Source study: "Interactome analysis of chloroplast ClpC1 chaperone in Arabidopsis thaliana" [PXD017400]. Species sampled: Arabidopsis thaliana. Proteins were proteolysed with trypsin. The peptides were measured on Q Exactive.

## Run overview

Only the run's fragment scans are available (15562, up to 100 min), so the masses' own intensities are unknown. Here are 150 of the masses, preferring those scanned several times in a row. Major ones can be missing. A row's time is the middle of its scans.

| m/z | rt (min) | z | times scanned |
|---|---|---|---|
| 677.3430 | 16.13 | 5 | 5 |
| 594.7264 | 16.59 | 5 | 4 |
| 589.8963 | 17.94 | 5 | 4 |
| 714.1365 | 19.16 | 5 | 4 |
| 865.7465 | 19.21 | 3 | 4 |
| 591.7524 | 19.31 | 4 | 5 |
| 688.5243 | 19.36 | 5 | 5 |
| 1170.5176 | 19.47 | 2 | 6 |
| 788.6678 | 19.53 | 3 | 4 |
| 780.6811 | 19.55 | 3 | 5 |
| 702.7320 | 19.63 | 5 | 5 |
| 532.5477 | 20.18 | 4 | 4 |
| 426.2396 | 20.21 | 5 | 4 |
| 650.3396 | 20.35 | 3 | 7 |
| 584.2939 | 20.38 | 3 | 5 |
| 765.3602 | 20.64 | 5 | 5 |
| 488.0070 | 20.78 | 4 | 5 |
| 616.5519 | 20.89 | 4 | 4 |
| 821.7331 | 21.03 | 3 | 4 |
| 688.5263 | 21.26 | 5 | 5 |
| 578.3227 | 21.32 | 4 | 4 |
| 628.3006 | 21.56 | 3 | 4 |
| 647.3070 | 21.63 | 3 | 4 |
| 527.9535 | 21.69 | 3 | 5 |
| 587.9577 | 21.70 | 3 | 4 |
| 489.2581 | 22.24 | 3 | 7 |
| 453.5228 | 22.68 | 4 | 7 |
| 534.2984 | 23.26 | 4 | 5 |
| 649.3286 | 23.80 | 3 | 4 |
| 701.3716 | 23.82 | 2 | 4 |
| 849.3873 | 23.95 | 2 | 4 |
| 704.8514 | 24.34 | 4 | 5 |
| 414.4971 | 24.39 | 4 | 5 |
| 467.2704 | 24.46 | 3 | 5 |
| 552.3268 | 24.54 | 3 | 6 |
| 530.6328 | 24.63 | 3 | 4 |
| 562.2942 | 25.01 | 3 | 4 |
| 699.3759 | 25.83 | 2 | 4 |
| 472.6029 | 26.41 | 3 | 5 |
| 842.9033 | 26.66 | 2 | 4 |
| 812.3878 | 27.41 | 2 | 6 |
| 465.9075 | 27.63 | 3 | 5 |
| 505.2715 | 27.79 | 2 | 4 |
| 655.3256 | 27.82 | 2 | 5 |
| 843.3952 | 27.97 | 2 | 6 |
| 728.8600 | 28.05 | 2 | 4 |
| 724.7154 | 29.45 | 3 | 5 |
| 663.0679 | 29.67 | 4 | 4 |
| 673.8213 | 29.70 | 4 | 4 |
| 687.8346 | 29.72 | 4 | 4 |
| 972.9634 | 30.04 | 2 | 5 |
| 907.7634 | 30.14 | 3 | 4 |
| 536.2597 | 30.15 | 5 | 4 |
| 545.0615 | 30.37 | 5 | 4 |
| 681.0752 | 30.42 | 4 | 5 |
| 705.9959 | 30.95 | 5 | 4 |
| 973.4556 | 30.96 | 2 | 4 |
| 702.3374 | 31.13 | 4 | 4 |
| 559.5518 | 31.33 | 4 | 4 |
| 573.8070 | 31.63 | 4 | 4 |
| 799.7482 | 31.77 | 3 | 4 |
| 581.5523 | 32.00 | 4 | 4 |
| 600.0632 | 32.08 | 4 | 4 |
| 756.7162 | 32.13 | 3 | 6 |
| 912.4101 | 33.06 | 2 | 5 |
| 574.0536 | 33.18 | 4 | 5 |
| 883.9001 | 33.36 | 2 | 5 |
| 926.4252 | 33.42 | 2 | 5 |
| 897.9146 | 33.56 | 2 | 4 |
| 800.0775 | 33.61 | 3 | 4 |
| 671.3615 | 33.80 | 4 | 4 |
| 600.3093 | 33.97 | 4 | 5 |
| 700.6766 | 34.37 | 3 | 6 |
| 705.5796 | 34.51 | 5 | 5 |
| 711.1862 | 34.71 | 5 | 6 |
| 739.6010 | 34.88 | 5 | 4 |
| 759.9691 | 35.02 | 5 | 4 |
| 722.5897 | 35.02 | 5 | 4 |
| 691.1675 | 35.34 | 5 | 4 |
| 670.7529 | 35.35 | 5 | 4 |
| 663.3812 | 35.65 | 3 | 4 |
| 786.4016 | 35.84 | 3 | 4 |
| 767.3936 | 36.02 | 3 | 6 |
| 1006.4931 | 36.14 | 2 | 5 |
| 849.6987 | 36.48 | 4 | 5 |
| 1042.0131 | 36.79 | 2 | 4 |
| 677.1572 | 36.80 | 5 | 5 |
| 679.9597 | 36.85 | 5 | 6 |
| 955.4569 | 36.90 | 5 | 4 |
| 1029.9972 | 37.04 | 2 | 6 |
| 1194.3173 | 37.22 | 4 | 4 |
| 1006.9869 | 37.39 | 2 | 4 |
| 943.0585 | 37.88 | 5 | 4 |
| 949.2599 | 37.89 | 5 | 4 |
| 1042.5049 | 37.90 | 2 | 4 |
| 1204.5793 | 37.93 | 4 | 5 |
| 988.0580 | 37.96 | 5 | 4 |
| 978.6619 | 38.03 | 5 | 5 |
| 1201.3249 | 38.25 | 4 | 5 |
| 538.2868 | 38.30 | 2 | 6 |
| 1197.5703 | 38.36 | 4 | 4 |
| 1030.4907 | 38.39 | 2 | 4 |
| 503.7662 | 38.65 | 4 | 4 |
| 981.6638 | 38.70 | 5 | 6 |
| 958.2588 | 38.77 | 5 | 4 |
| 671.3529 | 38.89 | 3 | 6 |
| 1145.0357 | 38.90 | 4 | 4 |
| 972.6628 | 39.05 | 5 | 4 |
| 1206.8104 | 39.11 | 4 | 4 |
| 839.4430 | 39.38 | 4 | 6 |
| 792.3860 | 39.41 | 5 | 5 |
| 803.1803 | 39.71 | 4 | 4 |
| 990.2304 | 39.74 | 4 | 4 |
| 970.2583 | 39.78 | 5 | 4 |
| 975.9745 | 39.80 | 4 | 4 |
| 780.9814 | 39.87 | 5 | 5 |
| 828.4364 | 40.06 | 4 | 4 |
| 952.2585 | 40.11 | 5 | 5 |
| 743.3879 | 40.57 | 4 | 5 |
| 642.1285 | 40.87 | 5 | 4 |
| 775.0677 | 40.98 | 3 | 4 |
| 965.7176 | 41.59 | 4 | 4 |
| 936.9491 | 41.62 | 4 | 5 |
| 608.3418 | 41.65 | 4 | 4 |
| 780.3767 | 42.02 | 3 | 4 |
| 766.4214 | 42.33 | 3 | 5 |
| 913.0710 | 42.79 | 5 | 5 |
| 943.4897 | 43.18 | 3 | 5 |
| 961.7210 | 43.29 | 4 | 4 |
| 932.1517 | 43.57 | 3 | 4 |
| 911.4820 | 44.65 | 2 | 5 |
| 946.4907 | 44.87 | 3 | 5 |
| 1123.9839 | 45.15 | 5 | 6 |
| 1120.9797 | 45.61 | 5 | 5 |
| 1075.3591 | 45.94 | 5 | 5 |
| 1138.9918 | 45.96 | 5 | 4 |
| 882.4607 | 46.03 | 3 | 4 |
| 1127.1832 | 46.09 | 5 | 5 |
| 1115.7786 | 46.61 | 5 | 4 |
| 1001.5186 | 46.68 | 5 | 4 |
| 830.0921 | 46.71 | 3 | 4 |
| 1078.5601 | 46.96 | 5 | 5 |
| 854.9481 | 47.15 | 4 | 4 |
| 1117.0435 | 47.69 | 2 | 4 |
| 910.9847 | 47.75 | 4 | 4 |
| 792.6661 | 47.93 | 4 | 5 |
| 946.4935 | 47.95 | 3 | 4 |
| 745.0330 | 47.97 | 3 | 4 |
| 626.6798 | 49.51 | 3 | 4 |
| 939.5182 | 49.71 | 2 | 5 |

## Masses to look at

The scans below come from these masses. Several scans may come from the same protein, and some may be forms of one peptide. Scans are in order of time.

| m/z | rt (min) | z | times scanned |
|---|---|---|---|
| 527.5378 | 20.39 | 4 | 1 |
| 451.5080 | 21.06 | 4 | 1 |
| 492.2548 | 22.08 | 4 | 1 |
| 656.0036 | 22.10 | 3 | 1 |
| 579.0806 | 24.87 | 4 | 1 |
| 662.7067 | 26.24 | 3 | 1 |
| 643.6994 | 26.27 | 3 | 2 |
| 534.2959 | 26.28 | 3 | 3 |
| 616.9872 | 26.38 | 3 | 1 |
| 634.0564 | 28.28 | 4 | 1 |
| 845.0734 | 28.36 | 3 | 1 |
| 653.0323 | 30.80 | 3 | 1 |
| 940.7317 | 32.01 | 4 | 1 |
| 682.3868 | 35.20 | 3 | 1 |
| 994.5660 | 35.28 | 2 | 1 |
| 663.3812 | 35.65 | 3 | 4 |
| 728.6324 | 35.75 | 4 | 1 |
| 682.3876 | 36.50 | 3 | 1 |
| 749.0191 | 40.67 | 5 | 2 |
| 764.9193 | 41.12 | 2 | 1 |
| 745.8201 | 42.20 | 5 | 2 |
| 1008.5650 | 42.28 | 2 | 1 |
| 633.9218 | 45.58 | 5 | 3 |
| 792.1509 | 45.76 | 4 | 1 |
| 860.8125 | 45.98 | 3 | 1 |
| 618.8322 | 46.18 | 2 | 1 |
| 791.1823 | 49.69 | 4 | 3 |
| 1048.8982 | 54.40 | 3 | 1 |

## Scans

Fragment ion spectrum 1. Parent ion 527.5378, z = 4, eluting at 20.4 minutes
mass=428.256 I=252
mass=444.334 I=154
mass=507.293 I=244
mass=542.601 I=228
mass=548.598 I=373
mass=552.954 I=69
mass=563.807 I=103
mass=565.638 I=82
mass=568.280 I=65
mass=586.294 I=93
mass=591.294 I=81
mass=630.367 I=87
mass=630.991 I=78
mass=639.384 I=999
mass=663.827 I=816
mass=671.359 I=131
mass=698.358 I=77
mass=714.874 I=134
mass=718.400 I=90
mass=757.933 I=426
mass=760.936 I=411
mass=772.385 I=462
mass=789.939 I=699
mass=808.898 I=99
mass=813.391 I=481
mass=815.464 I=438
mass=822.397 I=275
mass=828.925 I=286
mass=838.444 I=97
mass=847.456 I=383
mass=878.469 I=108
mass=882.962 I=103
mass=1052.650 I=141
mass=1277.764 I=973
Top hit: VVSGADGPM(ox)PQTKEHILLAK, good
Protein: Elongation factor Tu, chloroplastic (TUFA, P17745)
Fragment matches:
y11(2+): 639.384
y11: 1277.764
y14(2+): 789.939
y15(2+): 847.456
y9: 1052.650
y16(2+): 882.962
y15-18(2+): 838.444
b7-18: 568.280

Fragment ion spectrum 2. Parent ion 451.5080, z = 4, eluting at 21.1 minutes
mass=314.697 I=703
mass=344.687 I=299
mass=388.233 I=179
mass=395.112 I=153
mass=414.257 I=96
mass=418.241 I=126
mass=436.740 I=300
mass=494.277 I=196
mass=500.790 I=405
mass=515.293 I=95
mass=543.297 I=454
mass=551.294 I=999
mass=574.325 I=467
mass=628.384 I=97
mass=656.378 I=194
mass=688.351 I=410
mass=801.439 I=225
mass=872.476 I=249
Top hit: RKEEIFKALHGGVYR, firm
Protein: 5-amino-6-(5-phospho-D-ribitylamino)uracil phosphatase, chloroplastic (PYRP2, Q9LDD5)
Fragment matches:
y5: 551.294
y10(2+): 574.325
b4: 543.297
y6: 688.351
y9(2+): 500.790
y8(2+): 436.740
y8: 872.476
y7: 801.439
y4: 494.277
b5: 656.378
b10(3+): 418.241
a5: 628.384
a4: 515.293

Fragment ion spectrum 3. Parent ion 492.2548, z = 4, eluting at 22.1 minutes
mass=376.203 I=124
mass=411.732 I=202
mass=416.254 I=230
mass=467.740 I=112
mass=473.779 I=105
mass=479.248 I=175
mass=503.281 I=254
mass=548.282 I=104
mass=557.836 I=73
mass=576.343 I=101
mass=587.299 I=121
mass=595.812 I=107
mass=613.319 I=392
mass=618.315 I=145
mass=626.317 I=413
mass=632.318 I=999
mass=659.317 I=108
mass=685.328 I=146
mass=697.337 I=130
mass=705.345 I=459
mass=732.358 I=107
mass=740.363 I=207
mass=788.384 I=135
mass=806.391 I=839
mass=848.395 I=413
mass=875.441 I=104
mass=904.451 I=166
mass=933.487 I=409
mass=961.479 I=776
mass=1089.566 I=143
Top hit: AGDQIRDYIKTSDSPTAK, good
Protein: Subtilisin-like protease SBT1.4 (SBT1.4, Q9LVJ1)
Fragment matches:
y17(3+): 632.318
y8: 806.391
y7: 705.345
y16(3+): 613.319
y5: 503.281
y4: 416.254
y6: 618.315
y8-18: 788.384
y9(2+): 467.740
b13(2+): 732.358
int IRDY: 548.282

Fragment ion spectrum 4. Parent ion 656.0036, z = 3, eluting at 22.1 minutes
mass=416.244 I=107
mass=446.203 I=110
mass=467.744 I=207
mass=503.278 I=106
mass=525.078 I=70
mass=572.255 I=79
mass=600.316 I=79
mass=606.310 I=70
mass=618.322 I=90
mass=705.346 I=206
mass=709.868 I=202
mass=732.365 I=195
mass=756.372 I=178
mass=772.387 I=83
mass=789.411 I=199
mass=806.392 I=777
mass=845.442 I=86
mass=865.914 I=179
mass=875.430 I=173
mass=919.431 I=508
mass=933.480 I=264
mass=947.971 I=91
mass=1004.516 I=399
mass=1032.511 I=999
Same neutral mass as scan 3, in a different charge state and at about the same time. Recurring here: scan 3's b13(2+), y4, y5, y7, y8 and y9(2+).
Top hit: AGDQIRDYIKTSDSPTAK, good
Protein: Subtilisin-like protease SBT1.4 (SBT1.4, Q9LVJ1)
Fragment matches:
b9: 1032.511
y8: 806.392
b8: 919.431
a9: 1004.516
y9(2+): 467.744
y7: 705.346
y14-17(2+): 789.411
b13(2+): 732.365
b16-18(2+): 865.914
b7: 756.372
y4: 416.244
y5: 503.278
y17(2+): 947.971

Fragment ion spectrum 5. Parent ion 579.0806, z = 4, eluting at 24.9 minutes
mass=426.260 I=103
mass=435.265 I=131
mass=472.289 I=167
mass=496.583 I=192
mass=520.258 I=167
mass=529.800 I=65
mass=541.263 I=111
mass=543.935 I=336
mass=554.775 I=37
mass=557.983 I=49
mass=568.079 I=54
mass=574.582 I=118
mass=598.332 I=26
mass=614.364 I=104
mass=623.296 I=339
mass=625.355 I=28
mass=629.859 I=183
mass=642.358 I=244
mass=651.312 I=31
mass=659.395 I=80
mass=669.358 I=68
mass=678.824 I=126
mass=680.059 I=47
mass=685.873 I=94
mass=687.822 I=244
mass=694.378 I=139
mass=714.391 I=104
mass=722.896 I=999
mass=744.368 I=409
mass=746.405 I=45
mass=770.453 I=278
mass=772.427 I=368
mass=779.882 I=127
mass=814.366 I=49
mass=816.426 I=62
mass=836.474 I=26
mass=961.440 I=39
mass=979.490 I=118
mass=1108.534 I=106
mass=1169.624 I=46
Top hit: VERGTVKVGETVDLVGLRETR, good
Protein: Elongation factor Tu, chloroplastic (TUFA, P17745)
Fragment matches:
y13(2+): 722.896
y14(2+): 772.427
b7: 770.453
b6: 642.358
y11(2+): 629.859
y8(2+): 472.289
y12(2+): 694.378
b8(2+): 435.265
precursor-18(4+): 574.582
a6: 614.364
y6-17: 714.391
b8-18(2+): 426.260
b13(2+): 685.873
y9(2+): 529.800
y15(3+): 557.983
b19(3+): 680.059
y15(2+): 836.474

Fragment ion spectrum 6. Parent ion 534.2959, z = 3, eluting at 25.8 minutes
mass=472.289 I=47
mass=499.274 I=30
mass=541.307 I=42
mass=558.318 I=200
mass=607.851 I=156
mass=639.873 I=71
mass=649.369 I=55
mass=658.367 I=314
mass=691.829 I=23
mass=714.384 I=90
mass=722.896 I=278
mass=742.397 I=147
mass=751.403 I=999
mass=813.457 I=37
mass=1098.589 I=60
Top hit: VGETVD(cam)LVGLRETR, speculative
Protein: Elongation factor Tu, chloroplastic (TUFA, P17745), if the peptide is right
Fragment matches:
y13(2+): 751.403
y11(2+): 658.367
y12(2+): 722.896
y9(2+): 558.318
y10(2+): 607.851
y13-18(2+): 742.397
y6-17: 714.384
y9-17: 1098.589
y11-18(2+): 649.369
y8(2+): 472.289
y7-17: 813.457

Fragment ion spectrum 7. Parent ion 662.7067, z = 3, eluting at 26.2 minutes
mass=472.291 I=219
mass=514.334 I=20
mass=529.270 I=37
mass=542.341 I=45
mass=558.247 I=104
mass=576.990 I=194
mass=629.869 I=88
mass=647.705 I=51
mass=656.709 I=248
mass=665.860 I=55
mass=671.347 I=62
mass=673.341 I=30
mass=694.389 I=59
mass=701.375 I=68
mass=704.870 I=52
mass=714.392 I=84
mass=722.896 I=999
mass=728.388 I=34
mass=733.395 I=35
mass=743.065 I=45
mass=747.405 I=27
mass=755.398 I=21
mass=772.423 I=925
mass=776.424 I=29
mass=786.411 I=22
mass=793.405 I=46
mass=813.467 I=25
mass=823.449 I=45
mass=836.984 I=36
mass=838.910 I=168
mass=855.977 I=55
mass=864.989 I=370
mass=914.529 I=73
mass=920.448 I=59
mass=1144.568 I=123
Top hit: GTVK(cam)VGETVDLVGLRETR, tentative
Protein: Elongation factor Tu, chloroplastic (TUFA, P17745), if the peptide is right
Fragment matches:
y13(2+): 722.896
y14(2+): 772.423
y15(2+): 864.989
precursor-18(3+): 656.709
y8(2+): 472.291
y11(2+): 629.869
y6-17: 714.392
y16(2+): 914.529
y12(2+): 694.389
b16(2+): 855.977
b5: 542.341
b7: 728.388
y7-17: 813.467

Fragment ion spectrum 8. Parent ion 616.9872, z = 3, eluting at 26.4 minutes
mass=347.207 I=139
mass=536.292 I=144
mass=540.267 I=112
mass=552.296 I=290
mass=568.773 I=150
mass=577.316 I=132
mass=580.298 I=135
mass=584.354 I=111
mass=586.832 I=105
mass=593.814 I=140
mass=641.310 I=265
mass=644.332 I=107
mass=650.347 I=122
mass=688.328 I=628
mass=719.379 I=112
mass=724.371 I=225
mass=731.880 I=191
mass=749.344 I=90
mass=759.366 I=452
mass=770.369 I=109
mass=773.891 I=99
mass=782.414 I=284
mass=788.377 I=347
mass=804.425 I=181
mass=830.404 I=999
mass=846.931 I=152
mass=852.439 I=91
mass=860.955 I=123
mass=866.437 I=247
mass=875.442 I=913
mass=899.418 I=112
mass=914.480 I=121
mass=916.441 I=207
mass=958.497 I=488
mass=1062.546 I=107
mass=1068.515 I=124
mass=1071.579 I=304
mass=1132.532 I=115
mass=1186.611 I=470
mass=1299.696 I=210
Top hit: VGETYLDLKAAPEDTAR, firm
Protein: Large ribosomal subunit protein uL4c (RPL4, O50061)
Fragment matches:
y8: 830.404
y16(2+): 875.442
y6: 688.328
y9: 958.497
y11: 1186.611
y7: 759.366
y10: 1071.579
y14(2+): 782.414
y16-18(2+): 866.437
y12: 1299.696
y13(2+): 731.880
y15(2+): 846.931
y10(2+): 536.292
y11(2+): 593.814
y3: 347.207
y12(2+): 650.347
y14-17(2+): 773.891

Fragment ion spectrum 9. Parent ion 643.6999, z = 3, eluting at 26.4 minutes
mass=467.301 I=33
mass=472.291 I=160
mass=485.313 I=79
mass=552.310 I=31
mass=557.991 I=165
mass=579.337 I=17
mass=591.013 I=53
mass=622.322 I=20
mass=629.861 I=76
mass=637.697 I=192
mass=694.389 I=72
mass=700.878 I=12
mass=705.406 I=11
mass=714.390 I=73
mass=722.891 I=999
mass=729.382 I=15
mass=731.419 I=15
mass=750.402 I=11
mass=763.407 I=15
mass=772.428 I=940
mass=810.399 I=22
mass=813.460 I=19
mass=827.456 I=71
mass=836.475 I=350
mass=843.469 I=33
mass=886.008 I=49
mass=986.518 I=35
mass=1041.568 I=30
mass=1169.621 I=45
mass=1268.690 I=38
Relative to scan 5, the neutral mass is about 384.22 Da lighter. Shared peaks include scan 5's y8(2+), y11(2+), y12(2+), y13(2+) and y15(2+).
Top hit: GTVKVGETVDLVGLRETR, firm
Protein: Elongation factor Tu, chloroplastic (TUFA, P17745)
Fragment matches:
y13(2+): 722.891
b8: 772.428
y15(2+): 836.475
precursor-18(3+): 637.697
y8(2+): 472.291
b5: 485.313
y11(2+): 629.861
y6-17: 714.390
y12(2+): 694.389
b16(2+): 827.456
y16(3+): 591.013
y16(2+): 886.008
b10: 986.518
b5-18: 467.301
y9-17: 1041.568
y7-17: 813.460
y10(2+): 579.337
y14-18(2+): 763.407
y6: 731.419

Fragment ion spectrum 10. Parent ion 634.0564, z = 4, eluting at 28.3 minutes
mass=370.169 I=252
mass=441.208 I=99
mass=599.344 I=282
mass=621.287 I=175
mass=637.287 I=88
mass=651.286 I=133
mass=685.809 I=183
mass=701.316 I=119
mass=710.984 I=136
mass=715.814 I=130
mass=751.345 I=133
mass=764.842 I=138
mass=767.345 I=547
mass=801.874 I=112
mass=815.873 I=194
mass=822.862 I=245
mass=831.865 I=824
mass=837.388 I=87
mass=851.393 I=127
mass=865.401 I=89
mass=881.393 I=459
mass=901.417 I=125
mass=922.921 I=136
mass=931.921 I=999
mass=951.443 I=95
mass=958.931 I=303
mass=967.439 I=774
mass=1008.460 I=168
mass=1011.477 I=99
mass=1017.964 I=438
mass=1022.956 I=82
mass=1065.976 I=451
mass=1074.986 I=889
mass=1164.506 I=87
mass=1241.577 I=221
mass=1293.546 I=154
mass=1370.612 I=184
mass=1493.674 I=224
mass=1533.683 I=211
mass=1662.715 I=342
Top hit: GITINTATVEYETENRHYAHVD, firm
Protein: Elongation factor Tu, chloroplastic (TUFA, P17745)
Fragment matches:
y15(2+): 931.921
y18(2+): 1074.986
y13(2+): 831.865
y16(2+): 967.439
y12(2+): 767.345
y14(2+): 881.393
y18-18(2+): 1065.976
y17(2+): 1017.964
y13: 1662.715
y16-17(2+): 958.931
y3: 370.169
y13-18(2+): 822.862
y10: 1241.577
y12: 1533.683
y11: 1370.612
y11(2+): 685.809
y10(2+): 621.287
y15-18(2+): 922.921
y4: 441.208
y8: 1011.477

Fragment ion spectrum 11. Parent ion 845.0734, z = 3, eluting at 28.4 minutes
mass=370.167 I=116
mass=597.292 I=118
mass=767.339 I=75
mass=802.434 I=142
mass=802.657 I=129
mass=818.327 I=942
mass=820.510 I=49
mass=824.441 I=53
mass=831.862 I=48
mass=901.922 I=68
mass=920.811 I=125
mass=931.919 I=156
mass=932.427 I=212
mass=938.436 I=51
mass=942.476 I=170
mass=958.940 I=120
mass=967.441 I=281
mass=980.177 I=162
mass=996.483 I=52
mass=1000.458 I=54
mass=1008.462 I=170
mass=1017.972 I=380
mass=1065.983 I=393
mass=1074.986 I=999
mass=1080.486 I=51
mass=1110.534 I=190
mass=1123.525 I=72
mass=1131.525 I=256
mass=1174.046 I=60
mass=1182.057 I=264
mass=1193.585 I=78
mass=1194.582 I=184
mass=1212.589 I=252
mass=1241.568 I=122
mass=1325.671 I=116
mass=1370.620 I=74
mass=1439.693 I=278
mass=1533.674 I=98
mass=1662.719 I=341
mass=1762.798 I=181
The same neutral mass as scan 10, at another charge and at about the same time. Shared peaks include that scan's y12, y12(2+), y13, y13(2+), y15(2+), y16(2+), y17(2+) and y18(2+).
Top hit: GITINTATVEYETENRHYAHVD, firm
Protein: Elongation factor Tu, chloroplastic (TUFA, P17745)
Fragment matches:
y18(2+): 1074.986
y18-18(2+): 1065.983
y17(2+): 1017.972
y13: 1662.719
y16(2+): 967.441
y20(2+): 1182.057
y19(2+): 1131.525
y15(2+) 13C: 932.427
y15(2+): 931.919
y10: 1241.568
y12: 1533.674
y12(2+): 767.339
y11: 1370.620
y13(2+): 831.862

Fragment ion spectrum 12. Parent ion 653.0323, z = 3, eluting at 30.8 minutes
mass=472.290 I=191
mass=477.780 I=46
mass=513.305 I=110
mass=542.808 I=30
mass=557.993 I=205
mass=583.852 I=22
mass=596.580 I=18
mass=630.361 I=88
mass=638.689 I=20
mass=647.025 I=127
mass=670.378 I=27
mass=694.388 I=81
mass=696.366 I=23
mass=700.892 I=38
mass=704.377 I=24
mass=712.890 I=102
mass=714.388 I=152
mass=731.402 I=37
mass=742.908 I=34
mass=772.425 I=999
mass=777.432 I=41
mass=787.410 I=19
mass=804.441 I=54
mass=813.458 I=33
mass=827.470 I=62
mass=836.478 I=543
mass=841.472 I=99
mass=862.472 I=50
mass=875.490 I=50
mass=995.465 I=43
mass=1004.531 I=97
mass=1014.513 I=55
Top hit: (fo)-GTVKVGETVDLVGLRETR, speculative; GT(fo)VKVGETVDLVGLRETR, speculative
Protein: Elongation factor Tu, chloroplastic (TUFA, P17745), if the peptide is right
Fragment matches for the first candidate:
y14(2+): 772.425
y15(2+): 836.478
y8(2+): 472.290
y6-17: 714.388
precursor-18(3+): 647.025
b5: 513.305
b16(2+): 841.472
y12(2+): 694.388
y15-18(2+): 827.470
b10: 1014.513
y7-17: 813.458

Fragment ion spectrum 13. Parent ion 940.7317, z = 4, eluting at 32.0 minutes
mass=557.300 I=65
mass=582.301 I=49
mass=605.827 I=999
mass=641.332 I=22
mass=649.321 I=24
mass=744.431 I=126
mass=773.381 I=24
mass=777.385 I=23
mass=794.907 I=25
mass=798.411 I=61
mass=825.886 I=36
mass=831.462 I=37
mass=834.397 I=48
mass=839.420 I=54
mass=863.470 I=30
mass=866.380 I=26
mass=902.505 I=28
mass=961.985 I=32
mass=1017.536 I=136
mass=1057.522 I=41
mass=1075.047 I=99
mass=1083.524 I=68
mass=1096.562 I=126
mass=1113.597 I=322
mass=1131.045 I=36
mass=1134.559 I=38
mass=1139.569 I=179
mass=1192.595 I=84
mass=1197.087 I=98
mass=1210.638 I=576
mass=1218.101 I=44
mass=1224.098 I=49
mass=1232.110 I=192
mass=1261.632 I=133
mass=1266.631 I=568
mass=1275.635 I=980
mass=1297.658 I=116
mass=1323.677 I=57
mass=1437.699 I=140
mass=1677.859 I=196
Top hit: VKGYPIWHDPNRVDPFLNENASPPNASPSIVNSK, good
Protein: Glycerate dehydrogenase HPR, peroxisomal (HPR, Q9C9W5)
Fragment matches:
y12(2+): 605.827
b22(2+): 1275.635
y12: 1210.638
b22-18(2+): 1266.631
y11: 1113.597
b14: 1677.859
b21(2+): 1232.110
b19(2+): 1139.569
b9: 1096.562
y7: 744.431
y13: 1297.658
b18(2+): 1075.047
y11(2+): 557.300
y25-18(2+): 1323.677
b14(2+): 839.420
int PNRVD: 582.301
y23-18(2+): 1218.101
y8: 831.462
b19-17(2+): 1131.045
y9: 902.505
b16(3+): 641.332

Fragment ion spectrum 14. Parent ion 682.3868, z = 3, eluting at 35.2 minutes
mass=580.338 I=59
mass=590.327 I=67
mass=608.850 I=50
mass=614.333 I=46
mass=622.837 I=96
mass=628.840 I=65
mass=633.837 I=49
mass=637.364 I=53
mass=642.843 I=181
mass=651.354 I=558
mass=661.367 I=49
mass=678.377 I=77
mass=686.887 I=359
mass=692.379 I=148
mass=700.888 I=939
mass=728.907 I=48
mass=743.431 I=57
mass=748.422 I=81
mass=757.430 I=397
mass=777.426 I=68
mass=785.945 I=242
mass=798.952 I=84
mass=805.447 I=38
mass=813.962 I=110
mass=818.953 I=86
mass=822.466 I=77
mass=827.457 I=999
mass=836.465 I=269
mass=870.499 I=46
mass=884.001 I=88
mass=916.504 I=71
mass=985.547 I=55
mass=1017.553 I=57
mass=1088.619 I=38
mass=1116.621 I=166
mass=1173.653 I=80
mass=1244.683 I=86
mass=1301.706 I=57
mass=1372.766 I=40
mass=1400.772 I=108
Top hit: FAIREGGK(cam)TVGAGVIGTILE, tentative; FAIRE(cam)GGKTVGAGVIGTILE, speculative; (cam)-FAIREGGKTVGAGVIGTILE, speculative
Protein: Elongation factor Tu, chloroplastic (TUFA, P17745), if the peptide is right
Fragment matches for the first candidate:
b17-18(2+): 827.457
b14(2+): 700.888
b13(2+): 651.354
b15(2+): 757.430
b17(2+): 836.465
b16(2+): 785.945
b13-17(2+): 642.843
b10: 1116.621
b14-17(2+): 692.379
b14: 1400.772
b12(2+): 622.837
b18-18(2+): 884.001
b12: 1244.683
b15-18(2+): 748.422
b11: 1173.653
b8: 916.504
b16-17(2+): 777.426
b9: 1017.553
b13: 1301.706
b12-17(2+): 614.333
a10: 1088.619

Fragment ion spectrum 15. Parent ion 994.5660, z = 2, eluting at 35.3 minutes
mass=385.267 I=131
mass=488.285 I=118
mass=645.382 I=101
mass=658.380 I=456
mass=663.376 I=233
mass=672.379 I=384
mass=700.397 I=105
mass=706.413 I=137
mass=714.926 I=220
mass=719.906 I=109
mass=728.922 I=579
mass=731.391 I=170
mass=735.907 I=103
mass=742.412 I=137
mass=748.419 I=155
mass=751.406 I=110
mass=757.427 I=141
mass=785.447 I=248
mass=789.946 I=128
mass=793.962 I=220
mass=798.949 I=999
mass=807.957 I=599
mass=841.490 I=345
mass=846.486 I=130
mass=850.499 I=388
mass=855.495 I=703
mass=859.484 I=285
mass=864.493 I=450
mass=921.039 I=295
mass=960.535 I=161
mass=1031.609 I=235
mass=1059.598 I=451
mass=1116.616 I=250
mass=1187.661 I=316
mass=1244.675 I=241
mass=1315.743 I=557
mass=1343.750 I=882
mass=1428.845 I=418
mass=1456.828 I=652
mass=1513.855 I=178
Top hit: FAIREGGKTVGAGVIGTILE, firm
Protein: Elongation factor Tu, chloroplastic (TUFA, P17745)
Fragment matches:
b17-18(2+): 798.949
b14: 1343.750
b18-18(2+): 855.495
b15: 1456.828
b17(2+): 807.957
b15(2+): 728.922
b10: 1059.598
b18(2+): 864.493
a15: 1428.845
b14(2+): 672.379
b12: 1187.661
b19(2+): 921.039
b8: 859.484
b11: 1116.616
b13: 1244.675
a10: 1031.609
b14-18(2+): 663.376
b16: 1513.855
b7: 731.391
b9: 960.535
b16-18(2+): 748.419
b16(2+): 757.427
y16-17(2+): 742.412
b15-18(2+): 719.906
y6: 645.382

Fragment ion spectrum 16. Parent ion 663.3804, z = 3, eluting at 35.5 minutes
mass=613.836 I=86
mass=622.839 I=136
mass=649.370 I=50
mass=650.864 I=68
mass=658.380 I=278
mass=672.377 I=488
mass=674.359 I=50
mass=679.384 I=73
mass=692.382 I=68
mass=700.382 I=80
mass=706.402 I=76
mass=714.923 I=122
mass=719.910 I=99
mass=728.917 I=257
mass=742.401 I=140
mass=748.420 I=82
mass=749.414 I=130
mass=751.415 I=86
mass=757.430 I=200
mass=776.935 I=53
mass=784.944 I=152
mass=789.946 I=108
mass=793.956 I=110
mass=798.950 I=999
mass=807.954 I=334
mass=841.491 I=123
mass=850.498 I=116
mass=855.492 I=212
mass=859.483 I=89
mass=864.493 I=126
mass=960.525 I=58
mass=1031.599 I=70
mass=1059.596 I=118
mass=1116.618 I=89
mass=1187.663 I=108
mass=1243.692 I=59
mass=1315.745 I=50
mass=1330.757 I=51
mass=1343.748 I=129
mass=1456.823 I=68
The same neutral mass as scan 15, in a different charge state and at about the same time. Shared peaks include scan 15's b12, b14, b14(2+), b15, b15(2+), b16(2+), b17(2+) and b18(2+).
Top hit: FAIREGGKTVGAGVIGTILE, firm
Protein: Elongation factor Tu, chloroplastic (TUFA, P17745)
Fragment matches:
b17-18(2+): 798.950
b14(2+): 672.377
b17(2+): 807.954
b15(2+): 728.917
b18-18(2+): 855.492
b16(2+): 757.430
y16-17(2+): 742.401
b13(2+): 622.839
b14: 1343.748
b18(2+): 864.493
b10: 1059.596
b12: 1187.663
b15-18(2+): 719.910
b11: 1116.618
b8: 859.483
b13-18(2+): 613.836
b16-18(2+): 748.420
a10: 1031.599
b15: 1456.823
b9: 960.525
y14-17(2+): 649.370
b6: 674.359
a14: 1315.745

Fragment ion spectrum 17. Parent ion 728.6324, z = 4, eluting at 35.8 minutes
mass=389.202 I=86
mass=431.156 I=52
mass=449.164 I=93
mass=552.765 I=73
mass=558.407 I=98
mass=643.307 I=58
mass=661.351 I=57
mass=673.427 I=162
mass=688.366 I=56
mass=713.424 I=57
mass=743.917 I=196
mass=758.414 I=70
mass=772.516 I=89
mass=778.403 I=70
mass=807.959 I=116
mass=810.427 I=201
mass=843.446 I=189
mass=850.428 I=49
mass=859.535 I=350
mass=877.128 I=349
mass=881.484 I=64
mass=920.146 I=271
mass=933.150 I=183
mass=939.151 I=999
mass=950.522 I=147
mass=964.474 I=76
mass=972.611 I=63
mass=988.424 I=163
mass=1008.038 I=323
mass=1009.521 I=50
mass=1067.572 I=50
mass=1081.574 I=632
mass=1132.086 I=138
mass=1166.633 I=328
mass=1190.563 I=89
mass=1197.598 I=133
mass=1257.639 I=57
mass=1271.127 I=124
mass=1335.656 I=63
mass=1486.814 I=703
Top hit: YDSTLGIFDADVKPSGDSALSVDGKIIK, good
Protein: Glyceraldehyde-3-phosphate dehydrogenase GAPA2, chloroplastic (GAPA2, Q9LPW0)
Fragment matches:
y15: 1486.814
y21(2+): 1081.574
y8: 859.535
y23(2+): 1166.633
y20(2+): 1008.038
y15(2+): 743.917
y6: 673.427
y19(2+): 950.522
y16(2+): 807.959
b4-18: 449.164
y9: 972.611

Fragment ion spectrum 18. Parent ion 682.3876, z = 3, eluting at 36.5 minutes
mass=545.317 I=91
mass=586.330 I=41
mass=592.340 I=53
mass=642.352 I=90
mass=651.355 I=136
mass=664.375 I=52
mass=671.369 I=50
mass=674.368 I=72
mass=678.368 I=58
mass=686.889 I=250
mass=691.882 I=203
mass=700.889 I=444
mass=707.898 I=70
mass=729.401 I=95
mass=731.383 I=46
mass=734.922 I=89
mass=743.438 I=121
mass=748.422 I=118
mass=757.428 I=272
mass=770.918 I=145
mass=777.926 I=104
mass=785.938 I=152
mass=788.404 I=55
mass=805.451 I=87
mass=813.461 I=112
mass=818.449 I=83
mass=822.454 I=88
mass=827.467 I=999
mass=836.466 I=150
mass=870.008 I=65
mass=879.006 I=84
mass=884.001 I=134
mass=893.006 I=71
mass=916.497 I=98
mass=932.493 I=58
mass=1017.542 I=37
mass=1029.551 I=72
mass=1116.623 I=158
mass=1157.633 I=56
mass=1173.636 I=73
Top hit: (cam)-FAIREGGKTVGAGVIGTILE, tentative; FAIRE(cam)GGKTVGAGVIGTILE, speculative
Protein: Elongation factor Tu, chloroplastic (TUFA, P17745), if the peptide is right
Fragment matches for the first candidate:
b17-18(2+): 827.467
b14(2+): 700.889
b15(2+): 757.428
b14-18(2+): 691.882
b10: 1116.623
b16(2+): 785.938
b17(2+): 836.466
b13(2+): 651.355
b18-18(2+): 884.001
b15-18(2+): 748.422
b8: 916.497
b4: 545.317
b13-18(2+): 642.352
b11: 1173.636
b5: 674.368
b18(2+): 893.006
b7: 788.404
b6: 731.383
b9: 1017.542

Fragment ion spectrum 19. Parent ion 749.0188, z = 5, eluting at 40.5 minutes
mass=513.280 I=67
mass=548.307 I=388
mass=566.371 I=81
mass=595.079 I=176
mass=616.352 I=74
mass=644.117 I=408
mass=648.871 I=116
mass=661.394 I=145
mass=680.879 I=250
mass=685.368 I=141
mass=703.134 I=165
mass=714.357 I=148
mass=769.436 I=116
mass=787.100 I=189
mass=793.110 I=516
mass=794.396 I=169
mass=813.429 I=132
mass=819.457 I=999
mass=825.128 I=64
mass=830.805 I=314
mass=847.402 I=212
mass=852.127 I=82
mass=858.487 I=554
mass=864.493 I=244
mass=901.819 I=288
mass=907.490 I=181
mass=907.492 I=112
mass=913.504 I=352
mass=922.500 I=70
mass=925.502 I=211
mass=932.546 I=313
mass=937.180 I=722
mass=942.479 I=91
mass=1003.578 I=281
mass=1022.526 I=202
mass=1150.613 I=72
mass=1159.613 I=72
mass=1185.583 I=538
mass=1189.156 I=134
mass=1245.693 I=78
Top hit: KKPHVNIGTIGHVDHGKTTLTAALTM(ox)ALASIGSSVAK, good
Protein: Elongation factor Tu, chloroplastic (TUFA, P17745)
Fragment matches:
y9: 819.457
b27(3+): 937.180
b23(3+): 793.110
y6: 548.307
b26(3+): 913.504
b24(3+): 830.805
y10: 932.546
y11: 1003.578
b25(3+): 864.493
y7: 661.394
b23(2+): 1189.156
b22(3+): 769.436
b24(2+): 1245.693
y12: 1150.613

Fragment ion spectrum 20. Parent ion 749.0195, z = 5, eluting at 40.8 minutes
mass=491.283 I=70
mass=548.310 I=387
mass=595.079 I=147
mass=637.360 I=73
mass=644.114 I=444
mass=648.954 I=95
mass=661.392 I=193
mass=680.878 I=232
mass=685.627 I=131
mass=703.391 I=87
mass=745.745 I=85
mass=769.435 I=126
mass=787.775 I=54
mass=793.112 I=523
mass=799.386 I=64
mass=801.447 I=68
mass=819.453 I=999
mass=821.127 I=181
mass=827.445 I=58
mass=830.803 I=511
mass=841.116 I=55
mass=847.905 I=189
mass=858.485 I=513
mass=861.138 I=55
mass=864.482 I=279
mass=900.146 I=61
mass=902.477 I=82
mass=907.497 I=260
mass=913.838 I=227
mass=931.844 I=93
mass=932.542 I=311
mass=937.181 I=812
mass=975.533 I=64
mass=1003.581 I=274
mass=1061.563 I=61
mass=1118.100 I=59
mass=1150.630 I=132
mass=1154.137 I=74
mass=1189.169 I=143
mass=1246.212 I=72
The same precursor as scan 19 and at about the same time. The peaks in common include scan 19's b25(3+), b27(3+), y6, y7, y9, y10, y11 and y12.
Top hit: KKPHVNIGTIGHVDHGKTTLTAALTM(ox)ALASIGSSVAK, good
Protein: Elongation factor Tu, chloroplastic (TUFA, P17745)
Fragment matches:
y9: 819.453
b27(3+): 937.181
b23(3+): 793.112
b24(3+): 830.803
y6: 548.310
y10: 932.542
b25(3+): 864.482
y11: 1003.581
y7: 661.392
b23(2+): 1189.169
y12: 1150.630
b22(3+): 769.435
y22(3+): 703.391
b21(3+): 745.745
y5: 491.283
y9-18: 801.447
y30(3+): 975.533
b21(2+): 1118.100

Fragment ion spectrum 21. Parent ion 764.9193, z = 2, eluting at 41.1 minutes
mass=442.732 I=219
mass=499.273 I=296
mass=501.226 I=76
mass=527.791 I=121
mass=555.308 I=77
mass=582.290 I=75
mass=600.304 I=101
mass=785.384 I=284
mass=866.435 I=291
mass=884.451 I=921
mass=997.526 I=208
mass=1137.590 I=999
Top hit: (fo)-EGGKTVGAGVIGTILE, speculative; EGGKT(fo)VGAGVIGTILE, speculative
Protein: Elongation factor Tu, chloroplastic (TUFA, P17745), if the peptide is right
Fragment matches for the first candidate:
b13-18: 1137.590
b10: 884.451
b11(2+): 499.273
b10-18: 866.435
b9: 785.384
b10(2+): 442.732
b11: 997.526
b6: 600.304
b6-18: 582.290

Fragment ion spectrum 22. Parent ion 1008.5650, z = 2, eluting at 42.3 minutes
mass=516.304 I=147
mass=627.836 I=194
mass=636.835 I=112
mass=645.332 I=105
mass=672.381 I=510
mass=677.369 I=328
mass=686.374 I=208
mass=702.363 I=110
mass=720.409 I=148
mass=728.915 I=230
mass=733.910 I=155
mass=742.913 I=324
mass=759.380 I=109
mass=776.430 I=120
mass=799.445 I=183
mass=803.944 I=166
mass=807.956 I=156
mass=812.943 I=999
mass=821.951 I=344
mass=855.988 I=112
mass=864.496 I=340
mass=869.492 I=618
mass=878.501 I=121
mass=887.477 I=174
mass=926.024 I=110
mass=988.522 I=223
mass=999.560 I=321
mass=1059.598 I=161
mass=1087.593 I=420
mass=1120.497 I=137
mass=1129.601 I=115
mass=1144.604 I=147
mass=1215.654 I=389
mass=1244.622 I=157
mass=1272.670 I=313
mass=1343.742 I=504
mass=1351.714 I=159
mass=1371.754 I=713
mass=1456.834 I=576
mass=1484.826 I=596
Relative to scan 16, this peptide measures about 28.00 Da heavier. Moved by the same mass: scan 16's b6 to 702.363, b8 to 887.477, b9 to 988.522, b10 to 1087.593, b11 to 1144.604.
Top hit: (fo)-FAIREGGKTVGAGVIGTILE, fair
Protein: Elongation factor Tu, chloroplastic (TUFA, P17745), if the peptide is right
Fragment matches:
b17-18(2+): 812.943
b14: 1371.754
b18-18(2+): 869.492
b15: 1484.826
a15: 1456.834
a14: 1343.742
b10: 1087.593
b12: 1215.654
b17(2+): 821.951
b14-18(2+): 677.369
b15(2+): 742.913
precursor-18(2+): 999.560
b13: 1272.670
b9: 988.522
b14(2+): 686.374
b13-18(2+): 627.836
b8: 887.477
a10: 1059.598
b15-18(2+): 733.910
b11: 1144.604
b18(2+): 878.501
b13(2+): 636.835
b6: 702.363
b19-18(2+): 926.024
b7: 759.380
b5: 645.332

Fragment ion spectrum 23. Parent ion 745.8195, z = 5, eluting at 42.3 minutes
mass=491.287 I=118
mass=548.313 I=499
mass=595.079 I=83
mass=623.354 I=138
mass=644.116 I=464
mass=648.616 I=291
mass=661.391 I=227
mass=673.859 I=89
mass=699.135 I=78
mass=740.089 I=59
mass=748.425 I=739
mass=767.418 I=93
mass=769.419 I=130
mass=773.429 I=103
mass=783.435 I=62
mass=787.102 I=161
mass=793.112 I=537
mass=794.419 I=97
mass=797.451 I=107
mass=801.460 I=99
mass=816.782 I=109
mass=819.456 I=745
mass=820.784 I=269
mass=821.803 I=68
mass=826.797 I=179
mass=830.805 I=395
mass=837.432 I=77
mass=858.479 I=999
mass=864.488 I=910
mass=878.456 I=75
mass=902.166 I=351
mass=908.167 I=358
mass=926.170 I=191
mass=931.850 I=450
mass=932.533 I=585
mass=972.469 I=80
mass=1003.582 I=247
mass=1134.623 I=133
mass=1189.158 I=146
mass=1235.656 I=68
Against scan 19, the neutral mass is about 16.00 Da lighter. Recurring here: that scan's b23(3+), b24(3+), b25(3+), y6, y7, y9, y10 and y11. Shifted by that mass, divided by the ion's charge: that scan's b26(3+) to 908.167, b27(3+) to 931.850, y12 to 1134.623.
Top hit: KKPHVNIGTIGHVDHGKTTLTAALTMALASIGSSVAK, good
Protein: Elongation factor Tu, chloroplastic (TUFA, P17745)
Fragment matches:
b25(3+): 864.488
y9: 819.456
y8: 748.425
y10: 932.533
b23(3+): 793.112
y6: 548.313
b27(3+): 931.850
b24(3+): 830.805
b26(3+): 908.167
y11: 1003.582
y7: 661.391
b23(2+): 1189.158
y12: 1134.623
b22(3+): 769.419
y5: 491.287
y9-18: 801.460
y13: 1235.656

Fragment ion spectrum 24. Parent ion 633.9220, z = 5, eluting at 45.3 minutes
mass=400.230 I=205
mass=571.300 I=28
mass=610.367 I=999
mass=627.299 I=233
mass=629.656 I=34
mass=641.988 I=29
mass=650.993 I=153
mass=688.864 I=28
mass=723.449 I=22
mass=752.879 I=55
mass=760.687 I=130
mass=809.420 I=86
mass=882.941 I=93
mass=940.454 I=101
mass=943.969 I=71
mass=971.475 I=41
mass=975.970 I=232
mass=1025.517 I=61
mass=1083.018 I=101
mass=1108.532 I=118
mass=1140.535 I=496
Top hit: RGDNKWVDKIYELM(ox)DAVDDYIPIPQR, firm
Protein: Elongation factor Tu, chloroplastic (TUFA, P17745)
Fragment matches:
y5: 610.367
b19(2+): 1140.535
b15(3+): 627.299
b16(2+): 975.970
y3: 400.230
b16(3+): 650.993
b19(3+): 760.687
b15(2+): 940.454
b18(2+): 1083.018
b14(2+): 882.941
b13(2+): 809.420
b17(2+): 1025.517
b12(2+): 752.879
b8: 971.475
b5: 571.300
y6: 723.449

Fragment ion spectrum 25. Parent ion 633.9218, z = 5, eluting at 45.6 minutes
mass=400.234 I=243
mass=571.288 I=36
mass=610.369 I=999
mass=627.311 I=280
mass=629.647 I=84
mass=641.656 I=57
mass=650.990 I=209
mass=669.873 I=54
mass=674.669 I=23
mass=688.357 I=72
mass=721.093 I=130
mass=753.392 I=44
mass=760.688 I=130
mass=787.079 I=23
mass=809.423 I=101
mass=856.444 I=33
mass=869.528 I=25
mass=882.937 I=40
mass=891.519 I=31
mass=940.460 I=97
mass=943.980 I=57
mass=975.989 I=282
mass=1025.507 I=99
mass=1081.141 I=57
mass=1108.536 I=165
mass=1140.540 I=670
Same precursor as scan 24 and at about the same time. Shared peaks include that scan's b15(3+), b16(2+), b16(3+), b17(2+), b19(2+), b19(3+), y3 and y5.
Top hit: RGDNKWVDKIYELM(ox)DAVDDYIPIPQR, good
Protein: Elongation factor Tu, chloroplastic (TUFA, P17745)
Fragment matches:
y5: 610.369
b19(2+): 1140.540
b16(2+): 975.989
b15(3+): 627.311
y3: 400.234
b16(3+): 650.990
b19(3+): 760.688
b13(2+): 809.423
b17(2+): 1025.507
b15(2+): 940.460
b11(2+): 688.357
b14(2+): 882.937
b5: 571.288
b7: 856.444

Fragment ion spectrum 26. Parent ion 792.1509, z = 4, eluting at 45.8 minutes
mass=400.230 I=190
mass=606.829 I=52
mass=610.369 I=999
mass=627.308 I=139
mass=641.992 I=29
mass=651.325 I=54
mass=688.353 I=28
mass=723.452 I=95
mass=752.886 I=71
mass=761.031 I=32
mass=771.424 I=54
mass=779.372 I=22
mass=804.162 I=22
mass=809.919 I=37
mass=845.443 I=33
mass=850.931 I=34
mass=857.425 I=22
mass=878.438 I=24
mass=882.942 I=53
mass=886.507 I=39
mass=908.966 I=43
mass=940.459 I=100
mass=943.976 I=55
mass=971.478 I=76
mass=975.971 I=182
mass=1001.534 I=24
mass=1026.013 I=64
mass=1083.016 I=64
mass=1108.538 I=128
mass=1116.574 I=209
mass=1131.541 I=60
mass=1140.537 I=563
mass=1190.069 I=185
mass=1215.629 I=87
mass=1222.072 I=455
Same neutral mass as scan 24, at another charge and at about the same time. The peaks in common include scan 24's b15(2+), b15(3+), b16(2+), b18(2+), b19(2+), y3, y5 and y6.
Top hit: RGDNKWVDKIYELM(ox)DAVDDYIPIPQR, firm
Protein: Elongation factor Tu, chloroplastic (TUFA, P17745)
Fragment matches:
y5: 610.369
b19(2+): 1140.537
b20(2+): 1222.072
y9: 1116.574
y3: 400.230
b16(2+): 975.971
b15(3+): 627.308
b15(2+): 940.459
y6: 723.452
y10: 1215.629
b8: 971.478
b12(2+): 752.886
b18(2+): 1083.016
b19-18(2+): 1131.541
b14(2+): 882.942
b10(2+): 606.829
y7: 886.507
b11(2+): 688.353
y8: 1001.534

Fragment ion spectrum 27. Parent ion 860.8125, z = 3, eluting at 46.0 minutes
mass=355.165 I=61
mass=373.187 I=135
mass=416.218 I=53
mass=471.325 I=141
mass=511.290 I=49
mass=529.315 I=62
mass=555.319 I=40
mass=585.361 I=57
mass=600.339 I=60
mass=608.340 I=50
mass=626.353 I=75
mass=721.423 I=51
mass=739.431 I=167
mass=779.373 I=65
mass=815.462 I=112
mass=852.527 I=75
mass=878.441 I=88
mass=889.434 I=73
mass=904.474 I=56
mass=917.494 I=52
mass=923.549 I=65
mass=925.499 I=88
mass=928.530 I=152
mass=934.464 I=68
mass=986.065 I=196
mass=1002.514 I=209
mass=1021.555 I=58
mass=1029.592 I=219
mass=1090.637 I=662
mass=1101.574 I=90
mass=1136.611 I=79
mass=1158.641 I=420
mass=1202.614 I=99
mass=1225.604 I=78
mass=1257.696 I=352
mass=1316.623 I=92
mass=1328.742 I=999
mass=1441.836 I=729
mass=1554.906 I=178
Top hit: GDDIPIISGSALLAVETLTENPKVK, good
Protein: Elongation factor Tu, chloroplastic (TUFA, P17745)
Fragment matches:
y12: 1328.742
y13: 1441.836
y21(2+): 1090.637
y10: 1158.641
y11: 1257.696
y9: 1029.592
y14: 1554.906
y8: 928.530
y4: 471.325
y7: 815.462
y5: 585.361
y13(2+): 721.423

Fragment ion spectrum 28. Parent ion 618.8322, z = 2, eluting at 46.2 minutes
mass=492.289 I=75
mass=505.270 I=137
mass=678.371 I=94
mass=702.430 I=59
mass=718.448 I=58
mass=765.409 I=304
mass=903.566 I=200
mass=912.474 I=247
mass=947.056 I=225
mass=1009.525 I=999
Top hit: NIPFSWIFGR, firm
Protein: Stearoyl-[acyl-carrier-protein] 9-desaturase 1, chloroplastic (S-ACP-DES1, Q9LF04) (or a close relative)
Fragment matches:
y8: 1009.525
y6: 765.409
y7: 912.474
y8(2+): 505.270
y5: 678.371
y4: 492.289

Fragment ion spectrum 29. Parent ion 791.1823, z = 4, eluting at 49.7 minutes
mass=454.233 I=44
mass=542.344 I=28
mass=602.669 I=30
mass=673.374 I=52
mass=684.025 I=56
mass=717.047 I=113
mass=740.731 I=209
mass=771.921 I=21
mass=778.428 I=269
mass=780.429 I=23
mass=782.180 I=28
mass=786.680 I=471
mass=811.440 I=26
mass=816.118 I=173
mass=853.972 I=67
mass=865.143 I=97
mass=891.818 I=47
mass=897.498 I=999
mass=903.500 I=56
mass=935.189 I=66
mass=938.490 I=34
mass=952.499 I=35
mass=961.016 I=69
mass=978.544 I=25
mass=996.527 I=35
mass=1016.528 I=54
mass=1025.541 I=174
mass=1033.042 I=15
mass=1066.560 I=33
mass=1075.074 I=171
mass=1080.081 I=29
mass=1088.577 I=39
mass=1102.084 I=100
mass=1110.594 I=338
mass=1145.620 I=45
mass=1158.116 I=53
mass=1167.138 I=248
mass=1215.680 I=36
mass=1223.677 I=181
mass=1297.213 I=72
Top hit: QTELPFLLAVEDVFSITGRGTVATGRVER, good
Protein: Elongation factor Tu, chloroplastic (TUFA, P17745)
Fragment matches:
y25(3+): 897.498
precursor-18(4+): 786.680
y21(2+): 1110.594
y22(3+): 778.428
y22(2+): 1167.138
y21(3+): 740.731
y23(2+): 1223.677
y19(2+): 1025.541
y23(3+): 816.118
y20(2+): 1075.074
y20(3+): 717.047
y21-17(2+): 1102.084
y24(3+): 865.143
y24(2+): 1297.213
y18(2+): 961.016
y16(2+): 853.972
y26(3+): 935.189
y17(2+): 903.500
y19(3+): 684.025
y19-18(2+): 1016.528
y22-18(2+): 1158.116
b4-18: 454.233
y18-17(2+): 952.499
b28(3+): 996.527
y20-17(2+): 1066.560
y17(3+): 602.669
b7-18: 811.440
y15(2+): 780.429
y15-17(2+): 771.921

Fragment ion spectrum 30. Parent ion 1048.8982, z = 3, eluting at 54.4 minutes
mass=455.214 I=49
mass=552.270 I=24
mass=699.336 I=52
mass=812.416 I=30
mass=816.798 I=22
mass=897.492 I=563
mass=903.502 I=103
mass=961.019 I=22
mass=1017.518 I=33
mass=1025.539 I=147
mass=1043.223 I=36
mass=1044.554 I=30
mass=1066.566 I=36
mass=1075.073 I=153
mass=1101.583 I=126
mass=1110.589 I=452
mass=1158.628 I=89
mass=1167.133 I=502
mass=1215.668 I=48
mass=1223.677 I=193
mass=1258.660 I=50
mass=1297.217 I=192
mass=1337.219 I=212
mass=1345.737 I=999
Compared with scan 29, the neutral mass is about 17.03 Da lighter. Recurring here: scan 29's y17(2+), y18(2+), y19(2+), y20(2+), y21(2+), y22(2+), y23(2+) and y24(2+).
Top hit: (pyro)-QTELPFLLAVEDVFSITGRGTVATGRVER, good
Protein: Elongation factor Tu, chloroplastic (TUFA, P17745)
Fragment matches:
y25(2+): 1345.737
y22(2+): 1167.133
y21(2+): 1110.589
y25-17(2+): 1337.219
y23(2+): 1223.677
y24(2+): 1297.217
y20(2+): 1075.073
y19(2+): 1025.539
y21-18(2+): 1101.583
y17(2+): 903.502
y22-17(2+): 1158.628
b6: 699.336
b4: 455.214
precursor-17(3+): 1043.223
y20-17(2+): 1066.566
b7: 812.416
b5: 552.270
y18(2+): 961.019

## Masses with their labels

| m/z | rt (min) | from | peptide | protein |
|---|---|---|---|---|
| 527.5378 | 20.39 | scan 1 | VVSGADGPM(ox)PQTKEHILLAK | TUFA |
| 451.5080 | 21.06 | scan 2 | RKEEIFKALHGGVYR | PYRP2 |
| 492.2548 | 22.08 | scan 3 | AGDQIRDYIKTSDSPTAK | SBT1.4 |
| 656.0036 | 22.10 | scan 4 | AGDQIRDYIKTSDSPTAK | SBT1.4 |
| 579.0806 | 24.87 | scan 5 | VERGTVKVGETVDLVGLRETR | TUFA |
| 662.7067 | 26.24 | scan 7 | GTVK(cam)VGETVDLVGLRETR (only a guess) | TUFA, if the peptide is right |
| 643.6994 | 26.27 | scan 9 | GTVKVGETVDLVGLRETR | TUFA |
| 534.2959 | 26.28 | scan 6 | VGETVD(cam)LVGLRETR (only a guess) | TUFA, if the peptide is right |
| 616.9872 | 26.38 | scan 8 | VGETYLDLKAAPEDTAR | RPL4 |
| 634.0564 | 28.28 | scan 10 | GITINTATVEYETENRHYAHVD | TUFA |
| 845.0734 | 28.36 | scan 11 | GITINTATVEYETENRHYAHVD | TUFA |
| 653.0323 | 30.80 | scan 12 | (fo)-GTVKVGETVDLVGLRETR (only a guess) | TUFA, if the peptide is right |
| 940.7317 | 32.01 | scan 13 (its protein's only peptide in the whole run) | VKGYPIWHDPNRVDPFLNENASPPNASPSIVNSK | HPR (rests on one peptide) |
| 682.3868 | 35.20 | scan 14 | FAIREGGK(cam)TVGAGVIGTILE (only a guess) | TUFA, if the peptide is right |
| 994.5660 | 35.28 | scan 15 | FAIREGGKTVGAGVIGTILE | TUFA |
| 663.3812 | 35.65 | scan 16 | FAIREGGKTVGAGVIGTILE | TUFA |
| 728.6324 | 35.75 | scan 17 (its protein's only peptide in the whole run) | YDSTLGIFDADVKPSGDSALSVDGKIIK | GAPA2 (rests on one peptide) |
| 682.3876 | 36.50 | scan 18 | (cam)-FAIREGGKTVGAGVIGTILE (only a guess) | TUFA, if the peptide is right |
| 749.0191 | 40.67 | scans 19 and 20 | KKPHVNIGTIGHVDHGKTTLTAALTM(ox)ALASIGSSVAK | TUFA |
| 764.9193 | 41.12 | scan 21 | (fo)-EGGKTVGAGVIGTILE (only a guess) | TUFA, if the peptide is right |
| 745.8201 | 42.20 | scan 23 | KKPHVNIGTIGHVDHGKTTLTAALTMALASIGSSVAK | TUFA |
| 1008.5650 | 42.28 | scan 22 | (fo)-FAIREGGKTVGAGVIGTILE (uncertain) | TUFA, if the peptide is right |
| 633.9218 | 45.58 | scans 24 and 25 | RGDNKWVDKIYELM(ox)DAVDDYIPIPQR | TUFA |
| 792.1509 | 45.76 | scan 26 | RGDNKWVDKIYELM(ox)DAVDDYIPIPQR | TUFA |
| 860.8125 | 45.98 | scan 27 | GDDIPIISGSALLAVETLTENPKVK | TUFA |
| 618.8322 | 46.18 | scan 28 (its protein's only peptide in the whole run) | NIPFSWIFGR | S-ACP-DES1 (or a close relative) (rests on one peptide) |
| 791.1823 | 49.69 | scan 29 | QTELPFLLAVEDVFSITGRGTVATGRVER | TUFA |
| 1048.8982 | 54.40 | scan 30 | (pyro)-QTELPFLLAVEDVFSITGRGTVATGRVER | TUFA |

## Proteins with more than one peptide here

- Scans 1, 5, 9, 10, 11, 15, 16, 19, 20, 23, 24, 25, 26, 27, 29 and 30: 9 peptides of Elongation factor Tu, chloroplastic (TUFA, P17745). These scans cover residues 76-112, 127-148, 172-191, 232-329 and 457-476 of its 476 residues. Scans 6, 7, 12, 14, 18, 21 and 22 may belong here too.